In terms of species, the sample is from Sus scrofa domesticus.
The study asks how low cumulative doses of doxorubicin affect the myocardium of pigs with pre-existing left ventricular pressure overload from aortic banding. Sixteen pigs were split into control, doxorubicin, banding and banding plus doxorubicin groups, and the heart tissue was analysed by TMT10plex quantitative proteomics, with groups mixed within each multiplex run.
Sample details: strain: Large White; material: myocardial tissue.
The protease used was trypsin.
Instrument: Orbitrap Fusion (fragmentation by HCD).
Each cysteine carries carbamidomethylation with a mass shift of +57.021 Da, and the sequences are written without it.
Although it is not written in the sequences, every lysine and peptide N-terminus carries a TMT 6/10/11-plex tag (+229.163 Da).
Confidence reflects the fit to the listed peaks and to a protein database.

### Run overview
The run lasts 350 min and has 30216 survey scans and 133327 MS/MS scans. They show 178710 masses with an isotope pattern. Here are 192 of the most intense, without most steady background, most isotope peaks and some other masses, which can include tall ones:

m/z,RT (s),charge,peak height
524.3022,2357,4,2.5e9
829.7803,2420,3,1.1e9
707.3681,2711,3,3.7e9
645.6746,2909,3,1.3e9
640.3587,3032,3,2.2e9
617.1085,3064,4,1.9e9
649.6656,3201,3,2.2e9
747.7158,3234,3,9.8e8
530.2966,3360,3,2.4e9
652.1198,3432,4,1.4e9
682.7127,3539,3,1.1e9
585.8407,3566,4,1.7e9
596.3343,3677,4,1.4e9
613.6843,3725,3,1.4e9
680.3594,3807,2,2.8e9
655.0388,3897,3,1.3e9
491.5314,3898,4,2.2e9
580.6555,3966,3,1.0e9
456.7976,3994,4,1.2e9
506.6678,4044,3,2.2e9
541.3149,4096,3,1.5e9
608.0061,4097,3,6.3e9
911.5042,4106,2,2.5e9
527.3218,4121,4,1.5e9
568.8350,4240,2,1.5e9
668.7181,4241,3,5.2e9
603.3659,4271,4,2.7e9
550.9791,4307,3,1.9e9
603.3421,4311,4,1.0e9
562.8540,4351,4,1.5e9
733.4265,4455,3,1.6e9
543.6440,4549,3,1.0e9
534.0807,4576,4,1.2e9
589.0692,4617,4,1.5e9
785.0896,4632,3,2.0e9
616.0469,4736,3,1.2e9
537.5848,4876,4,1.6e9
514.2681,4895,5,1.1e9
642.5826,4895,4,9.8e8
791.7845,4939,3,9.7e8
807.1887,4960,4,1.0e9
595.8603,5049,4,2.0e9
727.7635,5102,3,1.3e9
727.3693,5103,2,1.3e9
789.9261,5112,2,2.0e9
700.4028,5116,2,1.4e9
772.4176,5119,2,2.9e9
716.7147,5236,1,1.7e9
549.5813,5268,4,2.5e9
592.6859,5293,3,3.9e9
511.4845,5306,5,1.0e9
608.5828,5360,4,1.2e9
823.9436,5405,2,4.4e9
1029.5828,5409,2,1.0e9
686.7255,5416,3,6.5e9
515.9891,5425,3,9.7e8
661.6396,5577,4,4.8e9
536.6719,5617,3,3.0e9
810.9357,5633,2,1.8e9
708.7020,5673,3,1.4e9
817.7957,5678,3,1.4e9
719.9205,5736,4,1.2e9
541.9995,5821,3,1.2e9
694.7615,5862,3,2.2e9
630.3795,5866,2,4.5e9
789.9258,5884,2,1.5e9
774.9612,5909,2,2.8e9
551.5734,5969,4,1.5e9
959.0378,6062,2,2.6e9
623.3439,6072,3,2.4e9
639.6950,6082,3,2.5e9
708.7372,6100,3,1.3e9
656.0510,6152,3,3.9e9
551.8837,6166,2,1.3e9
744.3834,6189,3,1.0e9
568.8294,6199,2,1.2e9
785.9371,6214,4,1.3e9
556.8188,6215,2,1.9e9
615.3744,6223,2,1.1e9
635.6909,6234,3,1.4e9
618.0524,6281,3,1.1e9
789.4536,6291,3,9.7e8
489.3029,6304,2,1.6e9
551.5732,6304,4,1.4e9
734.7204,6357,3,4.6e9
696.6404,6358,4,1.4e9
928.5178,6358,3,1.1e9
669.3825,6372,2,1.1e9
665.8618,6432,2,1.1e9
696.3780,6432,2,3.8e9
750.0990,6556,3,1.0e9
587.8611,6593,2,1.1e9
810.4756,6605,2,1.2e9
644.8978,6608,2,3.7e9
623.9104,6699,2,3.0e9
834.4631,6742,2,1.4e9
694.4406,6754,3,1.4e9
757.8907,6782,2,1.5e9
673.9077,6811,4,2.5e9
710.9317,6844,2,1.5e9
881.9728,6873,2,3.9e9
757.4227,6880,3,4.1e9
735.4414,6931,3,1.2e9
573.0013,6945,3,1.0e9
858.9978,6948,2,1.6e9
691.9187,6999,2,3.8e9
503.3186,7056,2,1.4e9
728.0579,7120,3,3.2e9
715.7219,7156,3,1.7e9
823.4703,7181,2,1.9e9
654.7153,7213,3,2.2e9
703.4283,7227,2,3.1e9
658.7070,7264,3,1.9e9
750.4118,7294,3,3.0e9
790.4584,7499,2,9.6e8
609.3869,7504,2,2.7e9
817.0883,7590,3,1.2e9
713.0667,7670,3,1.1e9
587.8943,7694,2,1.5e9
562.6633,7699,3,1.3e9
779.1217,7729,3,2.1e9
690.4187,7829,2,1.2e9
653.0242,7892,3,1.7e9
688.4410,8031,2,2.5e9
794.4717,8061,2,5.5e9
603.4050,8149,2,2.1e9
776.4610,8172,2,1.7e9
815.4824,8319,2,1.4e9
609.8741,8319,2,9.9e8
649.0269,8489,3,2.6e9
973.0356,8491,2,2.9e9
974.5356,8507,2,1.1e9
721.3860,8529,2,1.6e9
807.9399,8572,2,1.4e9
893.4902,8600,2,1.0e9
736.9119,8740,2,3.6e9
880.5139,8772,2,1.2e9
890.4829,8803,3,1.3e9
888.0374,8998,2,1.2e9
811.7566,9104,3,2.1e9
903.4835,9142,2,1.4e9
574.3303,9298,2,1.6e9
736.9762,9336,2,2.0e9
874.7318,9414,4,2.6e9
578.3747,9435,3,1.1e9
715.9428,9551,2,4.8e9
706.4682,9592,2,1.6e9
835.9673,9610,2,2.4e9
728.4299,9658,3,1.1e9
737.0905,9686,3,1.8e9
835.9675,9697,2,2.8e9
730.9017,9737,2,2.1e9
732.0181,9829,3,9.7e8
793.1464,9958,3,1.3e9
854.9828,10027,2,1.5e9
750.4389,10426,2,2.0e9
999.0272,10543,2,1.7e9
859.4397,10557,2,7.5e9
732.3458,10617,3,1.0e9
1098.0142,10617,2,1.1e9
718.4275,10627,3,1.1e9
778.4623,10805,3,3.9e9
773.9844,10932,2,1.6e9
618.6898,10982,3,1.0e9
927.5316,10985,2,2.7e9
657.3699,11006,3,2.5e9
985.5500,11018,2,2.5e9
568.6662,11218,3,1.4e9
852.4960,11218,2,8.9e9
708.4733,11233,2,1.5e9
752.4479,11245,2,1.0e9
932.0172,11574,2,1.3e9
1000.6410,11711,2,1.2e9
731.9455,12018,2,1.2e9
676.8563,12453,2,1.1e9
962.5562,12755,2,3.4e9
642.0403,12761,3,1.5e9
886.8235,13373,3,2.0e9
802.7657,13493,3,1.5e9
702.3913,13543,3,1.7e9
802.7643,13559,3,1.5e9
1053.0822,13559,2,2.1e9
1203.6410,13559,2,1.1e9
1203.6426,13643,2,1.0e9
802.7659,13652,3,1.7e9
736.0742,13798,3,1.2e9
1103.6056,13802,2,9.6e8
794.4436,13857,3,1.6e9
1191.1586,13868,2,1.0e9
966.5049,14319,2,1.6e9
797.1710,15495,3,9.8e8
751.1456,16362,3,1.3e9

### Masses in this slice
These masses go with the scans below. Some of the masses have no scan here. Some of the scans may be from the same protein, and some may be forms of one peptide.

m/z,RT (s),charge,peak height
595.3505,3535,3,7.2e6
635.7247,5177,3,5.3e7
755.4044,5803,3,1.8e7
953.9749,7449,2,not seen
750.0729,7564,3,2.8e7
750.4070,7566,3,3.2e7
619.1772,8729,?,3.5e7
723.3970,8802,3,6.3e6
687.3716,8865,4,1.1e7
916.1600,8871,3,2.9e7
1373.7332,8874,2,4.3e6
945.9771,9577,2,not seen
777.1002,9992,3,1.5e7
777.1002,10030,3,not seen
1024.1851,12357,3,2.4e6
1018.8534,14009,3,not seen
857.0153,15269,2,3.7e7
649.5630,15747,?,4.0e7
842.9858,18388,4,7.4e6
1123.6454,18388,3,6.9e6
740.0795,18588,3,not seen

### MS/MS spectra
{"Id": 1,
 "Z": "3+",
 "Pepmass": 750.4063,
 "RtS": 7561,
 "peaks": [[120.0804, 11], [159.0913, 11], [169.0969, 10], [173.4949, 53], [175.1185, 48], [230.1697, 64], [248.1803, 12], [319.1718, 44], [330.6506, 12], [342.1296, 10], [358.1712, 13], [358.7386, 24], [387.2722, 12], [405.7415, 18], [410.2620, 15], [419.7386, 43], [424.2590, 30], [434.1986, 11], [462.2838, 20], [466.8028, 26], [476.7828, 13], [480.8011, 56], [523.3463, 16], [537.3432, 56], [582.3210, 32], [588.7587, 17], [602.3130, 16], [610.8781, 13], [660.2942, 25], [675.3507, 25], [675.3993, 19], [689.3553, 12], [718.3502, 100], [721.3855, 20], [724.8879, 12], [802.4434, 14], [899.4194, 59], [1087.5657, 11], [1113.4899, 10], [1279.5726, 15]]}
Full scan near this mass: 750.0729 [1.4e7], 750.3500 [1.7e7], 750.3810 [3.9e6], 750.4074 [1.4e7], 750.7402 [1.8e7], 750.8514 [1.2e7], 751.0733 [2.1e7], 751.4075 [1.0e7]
Suggested sequence: KEMLLFEPAAPEDSGR at M+1, probability 0.99
Source protein: Basement membrane-specific heparan sulfate proteoglycan core protein (A0A481BCW8)
Peak labels:
- y1, 175.1185
- y3, 319.1718
- y4, 434.1986
- y6, 660.2942
- y6^2+, 330.6506
- y9, 899.4194
- b2^2+, 358.7386
- b3^2+, 424.2590
- b4^2+, 480.8011
- b5^2+, 537.3432
- b6^2+, 610.8781
- b7^2+, 675.3993
- int PED, 342.1296
- Imm-F, 120.0804
- cleaved tag, 230.1697

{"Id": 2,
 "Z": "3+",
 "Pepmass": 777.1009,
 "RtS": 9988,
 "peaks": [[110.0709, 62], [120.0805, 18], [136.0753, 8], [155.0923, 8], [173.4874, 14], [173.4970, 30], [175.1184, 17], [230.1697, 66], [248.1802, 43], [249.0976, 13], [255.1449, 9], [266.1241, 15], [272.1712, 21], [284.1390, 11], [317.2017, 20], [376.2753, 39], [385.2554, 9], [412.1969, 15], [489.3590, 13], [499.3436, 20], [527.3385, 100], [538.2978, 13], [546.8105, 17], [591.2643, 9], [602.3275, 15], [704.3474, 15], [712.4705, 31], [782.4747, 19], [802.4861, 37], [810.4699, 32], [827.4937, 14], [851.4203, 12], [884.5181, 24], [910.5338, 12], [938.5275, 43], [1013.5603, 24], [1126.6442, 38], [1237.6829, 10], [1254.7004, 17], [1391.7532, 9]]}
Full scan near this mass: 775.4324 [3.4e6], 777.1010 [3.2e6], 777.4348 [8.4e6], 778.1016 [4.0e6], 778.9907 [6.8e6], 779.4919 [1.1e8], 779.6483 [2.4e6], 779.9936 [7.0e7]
Suggested sequence: SPLPWQHQLEGDTLIIPR, probability 0.99
Source protein: Basement membrane-specific heparan sulfate proteoglycan core protein (A0A481BCW8)
Peak labels:
- y1, 175.1184
- y2, 272.1712
- y3, 385.2554
- y6, 712.4705
- y7, 827.4937
- y8, 884.5181
- y9, 1013.5603
- y10, 1126.6442
- y11, 1254.7004
- y12, 1391.7532
- b1, 317.2017
- b3, 527.3385
- b5, 810.4699
- b6, 938.5275
- b7^2+, 538.2978
- b8^2+, 602.3275
- y2-17, 255.1449
- y11-17, 1237.6829
- b13-17^2+, 851.4203
- a3, 499.3436
- a5, 782.4747
- a6, 910.5338
- int QH, 266.1241
- int PW, 284.1390
- int PWQ, 412.1969
- Imm-H, 110.0709
- cleaved tag, 230.1697

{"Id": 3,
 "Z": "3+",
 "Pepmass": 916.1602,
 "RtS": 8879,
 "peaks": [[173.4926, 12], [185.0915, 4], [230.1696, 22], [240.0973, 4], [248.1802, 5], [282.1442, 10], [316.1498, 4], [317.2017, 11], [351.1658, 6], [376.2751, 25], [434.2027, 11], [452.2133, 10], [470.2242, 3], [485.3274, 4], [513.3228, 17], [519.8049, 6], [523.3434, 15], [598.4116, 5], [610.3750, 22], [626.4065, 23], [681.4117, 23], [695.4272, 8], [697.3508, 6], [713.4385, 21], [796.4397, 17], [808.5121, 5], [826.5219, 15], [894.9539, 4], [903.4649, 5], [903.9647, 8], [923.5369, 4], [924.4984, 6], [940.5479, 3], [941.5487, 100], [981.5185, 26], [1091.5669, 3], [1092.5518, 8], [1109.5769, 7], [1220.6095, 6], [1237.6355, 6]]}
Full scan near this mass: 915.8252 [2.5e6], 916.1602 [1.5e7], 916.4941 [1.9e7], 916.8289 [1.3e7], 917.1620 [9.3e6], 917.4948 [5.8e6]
Suggested sequence: SPVISIDPPSSTVQQGQDASFK, probability 0.99
Source protein: Basement membrane-specific heparan sulfate proteoglycan core protein (A0A481BCW8)
Peak labels:
- y1, 376.2751
- y2, 523.3434
- y3, 610.3750
- y4, 681.4117
- y5, 796.4397
- y6, 924.4984
- y7, 981.5185
- y8, 1109.5769
- y9, 1237.6355
- y15^2+, 903.4649
- b1, 317.2017
- b3, 513.3228
- b4, 626.4065
- b5, 713.4385
- b6, 826.5219
- b7, 941.5487
- y8-18, 1091.5669
- y8-17, 1092.5518
- y9-17, 1220.6095
- y15-17^2+, 894.9539
- b5-18, 695.4272
- b6-18, 808.5121
- b7-18, 923.5369
- a3, 485.3274
- a4, 598.4116
- int PS, 185.0915
- int PPS, 282.1442
- int SID, 316.1498
- int PPSST, 470.2242
- cleaved tag, 230.1696
- y15^2+ isotope, 903.9647

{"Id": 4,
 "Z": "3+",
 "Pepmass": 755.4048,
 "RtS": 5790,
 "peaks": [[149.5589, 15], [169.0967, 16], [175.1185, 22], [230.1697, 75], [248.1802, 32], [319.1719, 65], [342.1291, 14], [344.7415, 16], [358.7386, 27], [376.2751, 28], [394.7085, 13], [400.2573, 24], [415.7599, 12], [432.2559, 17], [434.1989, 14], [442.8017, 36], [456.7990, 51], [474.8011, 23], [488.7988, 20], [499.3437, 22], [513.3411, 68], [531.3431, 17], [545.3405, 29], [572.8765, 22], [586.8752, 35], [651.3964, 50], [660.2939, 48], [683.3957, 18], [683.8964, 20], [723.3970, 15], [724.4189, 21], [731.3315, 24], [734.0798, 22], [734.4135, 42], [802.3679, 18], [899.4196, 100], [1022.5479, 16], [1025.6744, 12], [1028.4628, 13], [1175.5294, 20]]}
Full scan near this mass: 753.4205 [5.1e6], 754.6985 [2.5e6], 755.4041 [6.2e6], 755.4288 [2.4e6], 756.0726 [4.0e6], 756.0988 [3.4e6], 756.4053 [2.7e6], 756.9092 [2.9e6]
Suggested sequence: KEM(ox)LLFEPAAPEDSGR, probability 0.99
Source protein: Basement membrane-specific heparan sulfate proteoglycan core protein (A0A481BCW8)
Peak labels:
- y1, 175.1185
- y3, 319.1719
- y4, 434.1989
- y6, 660.2939
- y7, 731.3315
- y8, 802.3679
- y9, 899.4196
- y10, 1028.4628
- y11, 1175.5294
- b2^2+, 358.7386
- b3^2+, 432.2559
- b4^2+, 488.7988
- b5^2+, 545.3405
- b7^2+, 683.3957
- b5-64, 1025.6744
- int PED, 342.1291
- cleaved tag, 230.1697
- b7^2+ isotope, 683.8964

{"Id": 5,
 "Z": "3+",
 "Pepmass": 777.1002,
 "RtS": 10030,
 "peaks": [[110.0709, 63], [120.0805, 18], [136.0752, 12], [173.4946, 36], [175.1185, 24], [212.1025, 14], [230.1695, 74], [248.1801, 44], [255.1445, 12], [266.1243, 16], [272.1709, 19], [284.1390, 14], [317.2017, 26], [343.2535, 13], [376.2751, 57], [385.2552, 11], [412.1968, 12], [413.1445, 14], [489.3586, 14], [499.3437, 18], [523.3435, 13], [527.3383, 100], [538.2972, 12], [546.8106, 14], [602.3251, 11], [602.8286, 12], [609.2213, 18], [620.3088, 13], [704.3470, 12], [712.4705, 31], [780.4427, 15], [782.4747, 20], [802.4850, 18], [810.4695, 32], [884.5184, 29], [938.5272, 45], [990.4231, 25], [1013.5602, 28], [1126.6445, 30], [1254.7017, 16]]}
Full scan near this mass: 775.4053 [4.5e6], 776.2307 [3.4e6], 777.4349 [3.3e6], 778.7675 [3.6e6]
The same precursor as scan 2. Shared peaks include that scan's y1, y2, y3, y6, y8, y9, y10 and y11.
Suggested sequence: SPLPWQHQLEGDTLIIPR, probability 0.99
Source protein: Basement membrane-specific heparan sulfate proteoglycan core protein (A0A481BCW8)
Peak labels:
- y1, 175.1185
- y2, 272.1709
- y3, 385.2552
- y6, 712.4705
- y8, 884.5184
- y9, 1013.5602
- y10, 1126.6445
- y11, 1254.7017
- b1, 317.2017
- b3, 527.3383
- b5, 810.4695
- b6, 938.5272
- b7^2+, 538.2972
- b8^2+, 602.3251
- y2-17, 255.1445
- a3, 499.3437
- a5, 782.4747
- int QH, 266.1243
- int PW, 284.1390
- int PWQ, 412.1968
- Imm-H, 110.0709
- cleaved tag, 230.1695
- b8^2+ isotope, 602.8286

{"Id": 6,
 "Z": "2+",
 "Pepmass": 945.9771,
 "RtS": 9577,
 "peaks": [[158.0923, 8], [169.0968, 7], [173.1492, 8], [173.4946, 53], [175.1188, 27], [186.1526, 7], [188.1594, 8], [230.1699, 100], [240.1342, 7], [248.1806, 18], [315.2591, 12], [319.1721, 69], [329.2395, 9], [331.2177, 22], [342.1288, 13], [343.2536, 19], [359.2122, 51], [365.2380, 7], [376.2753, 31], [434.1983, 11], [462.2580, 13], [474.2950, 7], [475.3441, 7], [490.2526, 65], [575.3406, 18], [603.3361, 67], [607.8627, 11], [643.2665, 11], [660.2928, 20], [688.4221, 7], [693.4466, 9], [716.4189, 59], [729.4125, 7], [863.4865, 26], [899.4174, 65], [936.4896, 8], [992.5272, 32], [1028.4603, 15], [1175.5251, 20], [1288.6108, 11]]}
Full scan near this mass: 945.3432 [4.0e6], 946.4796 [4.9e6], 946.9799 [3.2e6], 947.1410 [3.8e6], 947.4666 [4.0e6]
Relative to scan 4, the neutral mass is about 373.25 Da lighter. The peaks in common include that scan's y1, y3, y4, y6, y9, y10 and y11.
Suggested sequence: EMLLFEPAAPEDSGR, probability 0.99
Source protein: Basement membrane-specific heparan sulfate proteoglycan core protein (A0A481BCW8)
Peak labels:
- y1, 175.1188
- y3, 319.1721
- y4, 434.1983
- y6, 660.2928
- y9, 899.4174
- y10, 1028.4603
- y11, 1175.5251
- y12, 1288.6108
- b1, 359.2122
- b2, 490.2526
- b3, 603.3361
- b4, 716.4189
- b5, 863.4865
- b6, 992.5272
- y1-17, 158.0923
- y6-17, 643.2665
- a1, 331.2177
- a2, 462.2580
- a3, 575.3406
- a4, 688.4221
- int PA, 169.0968
- int PAA, 240.1342
- int PED, 342.1288
- cleaved tag, 230.1699

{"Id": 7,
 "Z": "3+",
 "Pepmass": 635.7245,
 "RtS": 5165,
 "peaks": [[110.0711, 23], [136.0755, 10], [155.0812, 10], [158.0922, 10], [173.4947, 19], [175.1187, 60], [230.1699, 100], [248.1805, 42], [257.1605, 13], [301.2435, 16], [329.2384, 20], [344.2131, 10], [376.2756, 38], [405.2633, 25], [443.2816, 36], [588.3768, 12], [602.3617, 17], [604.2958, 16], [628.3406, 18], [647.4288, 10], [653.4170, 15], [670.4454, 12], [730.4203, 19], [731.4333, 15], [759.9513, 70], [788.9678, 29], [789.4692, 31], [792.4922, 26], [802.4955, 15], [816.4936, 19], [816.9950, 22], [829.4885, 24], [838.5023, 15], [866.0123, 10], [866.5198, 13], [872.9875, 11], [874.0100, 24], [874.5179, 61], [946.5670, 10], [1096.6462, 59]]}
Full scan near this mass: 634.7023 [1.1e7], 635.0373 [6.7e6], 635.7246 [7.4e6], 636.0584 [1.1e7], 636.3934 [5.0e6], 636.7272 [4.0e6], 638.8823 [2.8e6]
Suggested sequence: VGGPLRPGIVQTGGIVR, probability 0.99
Source protein: Basement membrane-specific heparan sulfate proteoglycan core protein (A0A481BCW8)
Peak labels:
- y1, 175.1187
- y6, 602.3617
- y7, 730.4203
- y8, 829.4885
- y11, 1096.6462
- y16^2+, 788.9678
- b1, 329.2384
- b3, 443.2816
- b5, 653.4170
- b6^2+, 405.2633
- b10^2+, 588.3768
- b13^2+, 731.4333
- b14^2+, 759.9513
- b15^2+, 816.4936
- y1-17, 158.0922
- y2-17, 257.1605
- b6-17, 792.4922
- b8-17, 946.5670
- a1, 301.2435
- int GP, 155.0812
- cleaved tag, 230.1699
- y16^2+ isotope, 789.4692
- b15^2+ isotope, 816.9950

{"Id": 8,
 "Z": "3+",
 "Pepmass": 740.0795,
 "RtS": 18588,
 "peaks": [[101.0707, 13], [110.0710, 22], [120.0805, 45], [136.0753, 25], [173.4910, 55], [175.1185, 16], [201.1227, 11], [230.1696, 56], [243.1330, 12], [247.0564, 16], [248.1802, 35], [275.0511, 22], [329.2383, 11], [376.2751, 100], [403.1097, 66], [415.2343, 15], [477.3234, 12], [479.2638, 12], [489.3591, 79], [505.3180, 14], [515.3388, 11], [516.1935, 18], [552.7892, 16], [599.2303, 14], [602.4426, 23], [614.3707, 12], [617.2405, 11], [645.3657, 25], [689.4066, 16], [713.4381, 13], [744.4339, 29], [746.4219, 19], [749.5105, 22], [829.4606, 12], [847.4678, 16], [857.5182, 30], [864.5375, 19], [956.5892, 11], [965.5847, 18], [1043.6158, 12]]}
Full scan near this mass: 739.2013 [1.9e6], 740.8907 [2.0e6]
Suggested sequence: VVSSSGTQEASVLVTIQQR, probability 0.99
Source protein: Basement membrane-specific heparan sulfate proteoglycan core protein (A0A481BCW8)
Peak labels:
- y1, 175.1185
- y5, 645.3657
- y6, 744.4339
- y7, 857.5182
- y8, 956.5892
- y9, 1043.6158
- b1, 329.2383
- b3, 515.3388
- b5, 689.4066
- b6, 746.4219
- b7, 847.4678
- b7-18, 829.4606
- Imm-Q, 101.0707
- cleaved tag, 230.1696

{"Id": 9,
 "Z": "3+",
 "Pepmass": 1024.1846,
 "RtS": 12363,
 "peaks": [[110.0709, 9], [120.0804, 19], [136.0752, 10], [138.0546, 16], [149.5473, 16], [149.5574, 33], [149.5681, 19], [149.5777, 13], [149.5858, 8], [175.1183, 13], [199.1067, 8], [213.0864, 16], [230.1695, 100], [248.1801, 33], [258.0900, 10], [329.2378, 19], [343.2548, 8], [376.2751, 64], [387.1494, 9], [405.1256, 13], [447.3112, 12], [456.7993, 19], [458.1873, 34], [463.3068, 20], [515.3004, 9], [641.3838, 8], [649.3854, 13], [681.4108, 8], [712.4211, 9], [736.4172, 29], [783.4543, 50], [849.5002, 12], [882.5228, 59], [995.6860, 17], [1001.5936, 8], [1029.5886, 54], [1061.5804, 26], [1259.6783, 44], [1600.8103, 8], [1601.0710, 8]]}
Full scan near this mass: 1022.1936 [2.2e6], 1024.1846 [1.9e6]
Suggested sequence: VPAGSAAVFPCM(ox)ASGYPTPDISWSK, probability 0.99
Source protein: Basement membrane-specific heparan sulfate proteoglycan core protein (A0A481BCW8)
Peak labels:
- y1, 376.2751
- y2, 463.3068
- y3, 649.3854
- y4, 736.4172
- y5, 849.5002
- y7, 1061.5804
- y9, 1259.6783
- b1, 329.2378
- b5, 641.3838
- b6, 712.4211
- b7, 783.4543
- b8, 882.5228
- b9, 1029.5886
- a9, 1001.5936
- int PT, 199.1067
- int PD, 213.0864
- int PC, 258.0900
- int PCM(ox), 405.1256
- Imm-F, 120.0804
- Imm-Y, 136.0752
- cleaved tag, 230.1695

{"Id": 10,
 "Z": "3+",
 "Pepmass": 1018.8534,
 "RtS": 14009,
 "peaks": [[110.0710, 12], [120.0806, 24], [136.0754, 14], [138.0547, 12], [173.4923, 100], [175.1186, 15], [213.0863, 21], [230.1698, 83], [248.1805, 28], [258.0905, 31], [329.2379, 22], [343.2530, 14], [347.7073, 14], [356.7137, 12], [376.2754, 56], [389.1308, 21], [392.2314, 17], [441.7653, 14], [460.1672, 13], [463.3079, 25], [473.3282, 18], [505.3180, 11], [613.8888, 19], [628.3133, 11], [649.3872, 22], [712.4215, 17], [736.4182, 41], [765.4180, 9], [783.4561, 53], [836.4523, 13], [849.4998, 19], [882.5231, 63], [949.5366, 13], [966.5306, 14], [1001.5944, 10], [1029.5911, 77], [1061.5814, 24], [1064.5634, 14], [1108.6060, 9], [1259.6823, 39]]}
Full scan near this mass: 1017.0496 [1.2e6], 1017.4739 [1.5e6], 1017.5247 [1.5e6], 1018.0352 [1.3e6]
Compared with scan 9, this peptide measures about 15.99 Da lighter. Recurring here: that scan's b9, y1, y2, y3, y4, y5, y7 and y9.
Suggested sequence: VPAGSAAVFPCMASGYPTPDISWSK, probability 0.99
Source protein: Basement membrane-specific heparan sulfate proteoglycan core protein (A0A481BCW8)
Peak labels:
- y1, 376.2754
- y2, 463.3079
- y3, 649.3872
- y4, 736.4182
- y5, 849.4998
- y7, 1061.5814
- y9, 1259.6823
- b1, 329.2379
- b6, 712.4215
- b7, 783.4561
- b8, 882.5231
- b9, 1029.5911
- a9, 1001.5944
- int PD, 213.0863
- int PC, 258.0905
- int PCM, 389.1308
- int PCMA, 460.1672
- Imm-F, 120.0806
- Imm-Y, 136.0754
- cleaved tag, 230.1698

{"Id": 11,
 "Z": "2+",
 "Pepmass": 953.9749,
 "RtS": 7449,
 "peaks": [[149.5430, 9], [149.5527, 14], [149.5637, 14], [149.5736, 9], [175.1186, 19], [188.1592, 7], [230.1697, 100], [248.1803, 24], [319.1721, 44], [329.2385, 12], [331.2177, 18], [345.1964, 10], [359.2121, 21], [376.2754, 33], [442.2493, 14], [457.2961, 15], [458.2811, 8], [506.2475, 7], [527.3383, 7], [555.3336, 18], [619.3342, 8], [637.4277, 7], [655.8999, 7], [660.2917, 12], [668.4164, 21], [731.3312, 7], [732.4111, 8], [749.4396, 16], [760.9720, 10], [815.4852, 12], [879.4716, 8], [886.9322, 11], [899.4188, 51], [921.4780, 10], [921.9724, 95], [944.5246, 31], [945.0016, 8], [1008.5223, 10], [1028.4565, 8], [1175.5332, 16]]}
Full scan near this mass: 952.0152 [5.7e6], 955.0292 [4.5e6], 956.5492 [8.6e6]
Against scan 6, this peptide measures about 16.00 Da heavier. The peaks in common include scan 6's b1, y1, y3, y6, y9, y10 and y11. Shifted by that mass: scan 6's b2 to 506.2475, b3 to 619.3342, b4 to 732.4111, b5 to 879.4716, b6 to 1008.5223.
Suggested sequence: EM(ox)LLFEPAAPEDSGR, probability 0.99
Source protein: Basement membrane-specific heparan sulfate proteoglycan core protein (A0A481BCW8)
Peak labels:
- y1, 175.1186
- y3, 319.1721
- y6, 660.2917
- y7, 731.3312
- y9, 899.4188
- y10, 1028.4565
- y11, 1175.5332
- b1, 359.2121
- b2, 506.2475
- b3, 619.3342
- b4, 732.4111
- b5, 879.4716
- b6, 1008.5223
- b2-64, 442.2493
- b3-64, 555.3336
- b4-64, 668.4164
- b5-64, 815.4852
- b6-64, 944.5246
- a1, 331.2177
- precursor-64^2+, 921.9724
- cleaved tag, 230.1697

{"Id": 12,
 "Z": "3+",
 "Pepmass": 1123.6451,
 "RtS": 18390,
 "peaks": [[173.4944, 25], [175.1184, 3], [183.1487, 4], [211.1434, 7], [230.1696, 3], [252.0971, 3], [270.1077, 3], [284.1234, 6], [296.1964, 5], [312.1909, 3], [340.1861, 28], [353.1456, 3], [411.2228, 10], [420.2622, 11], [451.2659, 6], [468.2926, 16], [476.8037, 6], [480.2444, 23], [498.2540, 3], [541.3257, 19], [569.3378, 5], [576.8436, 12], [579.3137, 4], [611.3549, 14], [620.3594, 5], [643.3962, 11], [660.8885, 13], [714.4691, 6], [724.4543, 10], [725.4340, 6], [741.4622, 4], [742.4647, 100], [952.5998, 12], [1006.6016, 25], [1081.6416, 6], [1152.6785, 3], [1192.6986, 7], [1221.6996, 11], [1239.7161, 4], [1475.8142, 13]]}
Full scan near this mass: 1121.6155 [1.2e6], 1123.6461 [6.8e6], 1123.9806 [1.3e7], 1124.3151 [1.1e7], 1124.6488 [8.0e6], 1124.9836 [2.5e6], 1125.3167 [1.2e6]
Suggested sequence: IVGGSVPLEASVLVTIEPADSVPALGVTPPVR, probability 0.90
Source protein: Basement membrane-specific heparan sulfate proteoglycan core protein (A0A481BCW8)
Peak labels:
- y1, 175.1184
- y4, 468.2926
- y5, 569.3378
- y7, 725.4340
- y10, 1006.6016
- y12, 1192.6986
- y15, 1475.8142
- b5, 643.3962
- b6, 742.4647
- b8, 952.5998
- b9, 1081.6416
- b10, 1152.6785
- b11, 1239.7161
- y4-17, 451.2659
- b6-18, 724.4543
- b11-18, 1221.6996
- a6, 714.4691
- int PL-28, 183.1487
- int PL, 211.1434
- int PAD, 284.1234
- int PLE, 340.1861
- int PLEA, 411.2228
- int PLEAS, 498.2540
- cleaved tag, 230.1696

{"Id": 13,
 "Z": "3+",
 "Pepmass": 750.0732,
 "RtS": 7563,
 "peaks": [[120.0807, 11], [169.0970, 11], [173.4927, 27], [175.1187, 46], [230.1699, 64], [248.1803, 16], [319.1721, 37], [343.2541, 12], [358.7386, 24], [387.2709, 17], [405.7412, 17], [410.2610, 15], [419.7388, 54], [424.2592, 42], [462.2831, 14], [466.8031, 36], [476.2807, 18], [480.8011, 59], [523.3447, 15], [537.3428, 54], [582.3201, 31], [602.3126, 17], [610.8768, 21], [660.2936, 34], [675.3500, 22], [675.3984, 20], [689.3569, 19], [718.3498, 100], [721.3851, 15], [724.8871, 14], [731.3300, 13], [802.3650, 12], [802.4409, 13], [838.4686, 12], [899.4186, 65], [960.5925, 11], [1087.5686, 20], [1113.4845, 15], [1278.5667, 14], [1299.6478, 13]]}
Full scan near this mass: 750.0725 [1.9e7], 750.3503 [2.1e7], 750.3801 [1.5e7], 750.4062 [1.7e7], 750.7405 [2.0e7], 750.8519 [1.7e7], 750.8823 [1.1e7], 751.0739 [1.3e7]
Compared with scan 4, the neutral mass is about 15.99 Da lighter. Recurring here: that scan's b2^2+, y1, y3, y6, y7, y8 and y9. Shifted by that mass, divided by the ion's charge: scan 4's b3^2+ to 424.2592, b4^2+ to 480.8011, b5^2+ to 537.3428, b7^2+ to 675.3984.
Suggested sequence: KEMLLFEPAAPEDSGR, probability 0.99
Source protein: Basement membrane-specific heparan sulfate proteoglycan core protein (A0A481BCW8)
Peak labels:
- y1, 175.1187
- y3, 319.1721
- y6, 660.2936
- y7, 731.3300
- y8, 802.3650
- y9, 899.4186
- b2^2+, 358.7386
- b3^2+, 424.2592
- b4, 960.5925
- b4^2+, 480.8011
- b5^2+, 537.3428
- b6^2+, 610.8768
- b7^2+, 675.3984
- int PA, 169.0970
- Imm-F, 120.0807
- cleaved tag, 230.1699

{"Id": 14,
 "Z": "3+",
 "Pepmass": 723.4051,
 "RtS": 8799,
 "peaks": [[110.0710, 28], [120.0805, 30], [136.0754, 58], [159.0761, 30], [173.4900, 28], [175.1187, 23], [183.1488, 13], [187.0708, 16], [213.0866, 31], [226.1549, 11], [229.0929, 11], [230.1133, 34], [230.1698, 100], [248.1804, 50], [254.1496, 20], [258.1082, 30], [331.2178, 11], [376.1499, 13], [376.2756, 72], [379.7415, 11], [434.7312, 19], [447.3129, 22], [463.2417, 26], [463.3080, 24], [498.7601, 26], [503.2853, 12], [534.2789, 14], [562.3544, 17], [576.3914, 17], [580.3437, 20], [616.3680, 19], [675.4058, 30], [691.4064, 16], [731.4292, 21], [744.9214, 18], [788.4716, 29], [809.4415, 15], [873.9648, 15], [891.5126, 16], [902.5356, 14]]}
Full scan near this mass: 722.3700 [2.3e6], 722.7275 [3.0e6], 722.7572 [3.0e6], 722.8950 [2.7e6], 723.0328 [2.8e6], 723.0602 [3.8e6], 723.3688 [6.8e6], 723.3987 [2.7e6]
Suggested sequence: CLIHDGAAPISLEWK, probability 0.99
Source protein: Basement membrane-specific heparan sulfate proteoglycan core protein (A0A481BCW8)
Peak labels:
- y1, 376.2756
- y2, 562.3544
- y5, 891.5126
- b2, 503.2853
- b3, 616.3680
- b5^2+, 434.7312
- b6^2+, 463.2417
- b7^2+, 498.7601
- b8^2+, 534.2789
- Imm-H, 110.0710
- cleaved tag, 230.1698

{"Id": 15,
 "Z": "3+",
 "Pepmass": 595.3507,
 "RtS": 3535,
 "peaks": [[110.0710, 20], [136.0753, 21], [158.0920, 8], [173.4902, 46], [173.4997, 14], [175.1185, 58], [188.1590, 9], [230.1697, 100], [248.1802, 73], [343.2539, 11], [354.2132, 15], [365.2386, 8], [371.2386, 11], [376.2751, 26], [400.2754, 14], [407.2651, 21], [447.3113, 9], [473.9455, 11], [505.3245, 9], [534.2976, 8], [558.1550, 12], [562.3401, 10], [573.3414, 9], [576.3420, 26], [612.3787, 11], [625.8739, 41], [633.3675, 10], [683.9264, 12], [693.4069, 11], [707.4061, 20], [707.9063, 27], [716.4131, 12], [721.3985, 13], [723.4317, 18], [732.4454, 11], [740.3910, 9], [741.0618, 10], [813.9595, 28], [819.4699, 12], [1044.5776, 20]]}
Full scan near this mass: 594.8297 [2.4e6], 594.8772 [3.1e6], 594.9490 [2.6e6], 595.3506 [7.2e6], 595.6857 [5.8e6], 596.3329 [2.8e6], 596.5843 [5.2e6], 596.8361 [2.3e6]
Suggested sequence: LGPSRPQSVVYPVR, probability 0.99
Source protein: Basement membrane-specific heparan sulfate proteoglycan core protein (A0A481BCW8)
Peak labels:
- y1, 175.1185
- y3, 371.2386
- y4, 534.2976
- y5, 633.3675
- y6, 732.4454
- y7, 819.4699
- y9, 1044.5776
- y13^2+, 721.3985
- b1, 343.2539
- b2, 400.2754
- b9^2+, 576.3420
- b10^2+, 625.8739
- b11^2+, 707.4061
- y1-17, 158.0920
- y3-17, 354.2132
- b5-17, 723.4317
- Imm-Y, 136.0753
- cleaved tag, 230.1697
- b11^2+ isotope, 707.9063

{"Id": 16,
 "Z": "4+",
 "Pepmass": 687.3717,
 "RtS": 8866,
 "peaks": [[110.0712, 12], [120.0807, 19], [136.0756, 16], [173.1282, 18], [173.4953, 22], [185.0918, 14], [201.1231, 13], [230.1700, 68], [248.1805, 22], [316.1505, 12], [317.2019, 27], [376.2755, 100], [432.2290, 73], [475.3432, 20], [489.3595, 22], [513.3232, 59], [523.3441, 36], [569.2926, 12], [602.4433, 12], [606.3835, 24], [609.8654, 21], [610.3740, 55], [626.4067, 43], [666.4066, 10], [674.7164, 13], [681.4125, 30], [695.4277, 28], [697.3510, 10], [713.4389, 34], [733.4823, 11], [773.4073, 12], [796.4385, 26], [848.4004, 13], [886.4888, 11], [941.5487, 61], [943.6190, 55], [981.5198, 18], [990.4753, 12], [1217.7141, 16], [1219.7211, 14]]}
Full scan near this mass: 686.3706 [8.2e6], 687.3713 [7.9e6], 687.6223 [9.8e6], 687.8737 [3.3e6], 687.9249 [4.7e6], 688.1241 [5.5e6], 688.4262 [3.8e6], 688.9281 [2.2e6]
The same neutral mass as scan 3, in a different charge state and at about the same time. The peaks in common include scan 3's b5, b7, y1, y2, y3, y4, y5 and y7.
Suggested sequence: SPVISIDPPSSTVQQGQDASFK, probability 0.99
Source protein: Basement membrane-specific heparan sulfate proteoglycan core protein (A0A481BCW8)
Peak labels:
- y1, 376.2755
- y2, 523.3441
- y3, 610.3740
- y4, 681.4125
- y5, 796.4385
- y7, 981.5198
- b1, 317.2019
- b3, 513.3232
- b4, 626.4067
- b5, 713.4389
- b7, 941.5487
- b5-18, 695.4277
- int IS-28, 173.1282
- int PS, 185.0918
- int IS, 201.1231
- int SID, 316.1505
- int PPSSTV, 569.2926
- Imm-F, 120.0807
- cleaved tag, 230.1700

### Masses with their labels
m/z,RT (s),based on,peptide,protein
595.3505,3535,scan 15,LGPSRPQSVVYPVR,Basement membrane-specific heparan sulfate proteoglycan core protein (A0A481BCW8)
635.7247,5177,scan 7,VGGPLRPGIVQTGGIVR,Basement membrane-specific heparan sulfate proteoglycan core protein (A0A481BCW8)
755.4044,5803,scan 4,KEM(ox)LLFEPAAPEDSGR,Basement membrane-specific heparan sulfate proteoglycan core protein (A0A481BCW8)
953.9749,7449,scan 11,EM(ox)LLFEPAAPEDSGR,Basement membrane-specific heparan sulfate proteoglycan core protein (A0A481BCW8)
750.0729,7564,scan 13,KEMLLFEPAAPEDSGR,Basement membrane-specific heparan sulfate proteoglycan core protein (A0A481BCW8)
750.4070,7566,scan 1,KEMLLFEPAAPEDSGR at M+1,Basement membrane-specific heparan sulfate proteoglycan core protein (A0A481BCW8)
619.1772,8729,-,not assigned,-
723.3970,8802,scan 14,CLIHDGAAPISLEWK,Basement membrane-specific heparan sulfate proteoglycan core protein (A0A481BCW8)
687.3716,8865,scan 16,SPVISIDPPSSTVQQGQDASFK,Basement membrane-specific heparan sulfate proteoglycan core protein (A0A481BCW8)
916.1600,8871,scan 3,SPVISIDPPSSTVQQGQDASFK,Basement membrane-specific heparan sulfate proteoglycan core protein (A0A481BCW8)
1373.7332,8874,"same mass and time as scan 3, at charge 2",SPVISIDPPSSTVQQGQDASFK,Basement membrane-specific heparan sulfate proteoglycan core protein (A0A481BCW8)
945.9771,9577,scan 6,EMLLFEPAAPEDSGR,Basement membrane-specific heparan sulfate proteoglycan core protein (A0A481BCW8)
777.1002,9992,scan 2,SPLPWQHQLEGDTLIIPR,Basement membrane-specific heparan sulfate proteoglycan core protein (A0A481BCW8)
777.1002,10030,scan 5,SPLPWQHQLEGDTLIIPR,Basement membrane-specific heparan sulfate proteoglycan core protein (A0A481BCW8)
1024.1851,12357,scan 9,VPAGSAAVFPCM(ox)ASGYPTPDISWSK,Basement membrane-specific heparan sulfate proteoglycan core protein (A0A481BCW8)
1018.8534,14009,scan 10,VPAGSAAVFPCMASGYPTPDISWSK,Basement membrane-specific heparan sulfate proteoglycan core protein (A0A481BCW8)
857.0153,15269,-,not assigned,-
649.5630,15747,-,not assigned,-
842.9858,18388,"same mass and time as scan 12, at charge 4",IVGGSVPLEASVLVTIEPADSVPALGVTPPVR,Basement membrane-specific heparan sulfate proteoglycan core protein (A0A481BCW8)
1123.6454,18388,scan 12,IVGGSVPLEASVLVTIEPADSVPALGVTPPVR,Basement membrane-specific heparan sulfate proteoglycan core protein (A0A481BCW8)
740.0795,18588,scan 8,VVSSSGTQEASVLVTIQQR,Basement membrane-specific heparan sulfate proteoglycan core protein (A0A481BCW8)

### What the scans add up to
- Scans 1, 2, 3, 4, 5, 6, 7, 8, 9, 10, 11, 12, 13, 14, 15 and 16: 10 peptides of Basement membrane-specific heparan sulfate proteoglycan core protein (A0A481BCW8). These scans cover residues 2422-2453, 2518-2550, 3034-3070, 3262-3279, 3359-3374, 3537-3553 and 3598-3622 of its 4403 residues.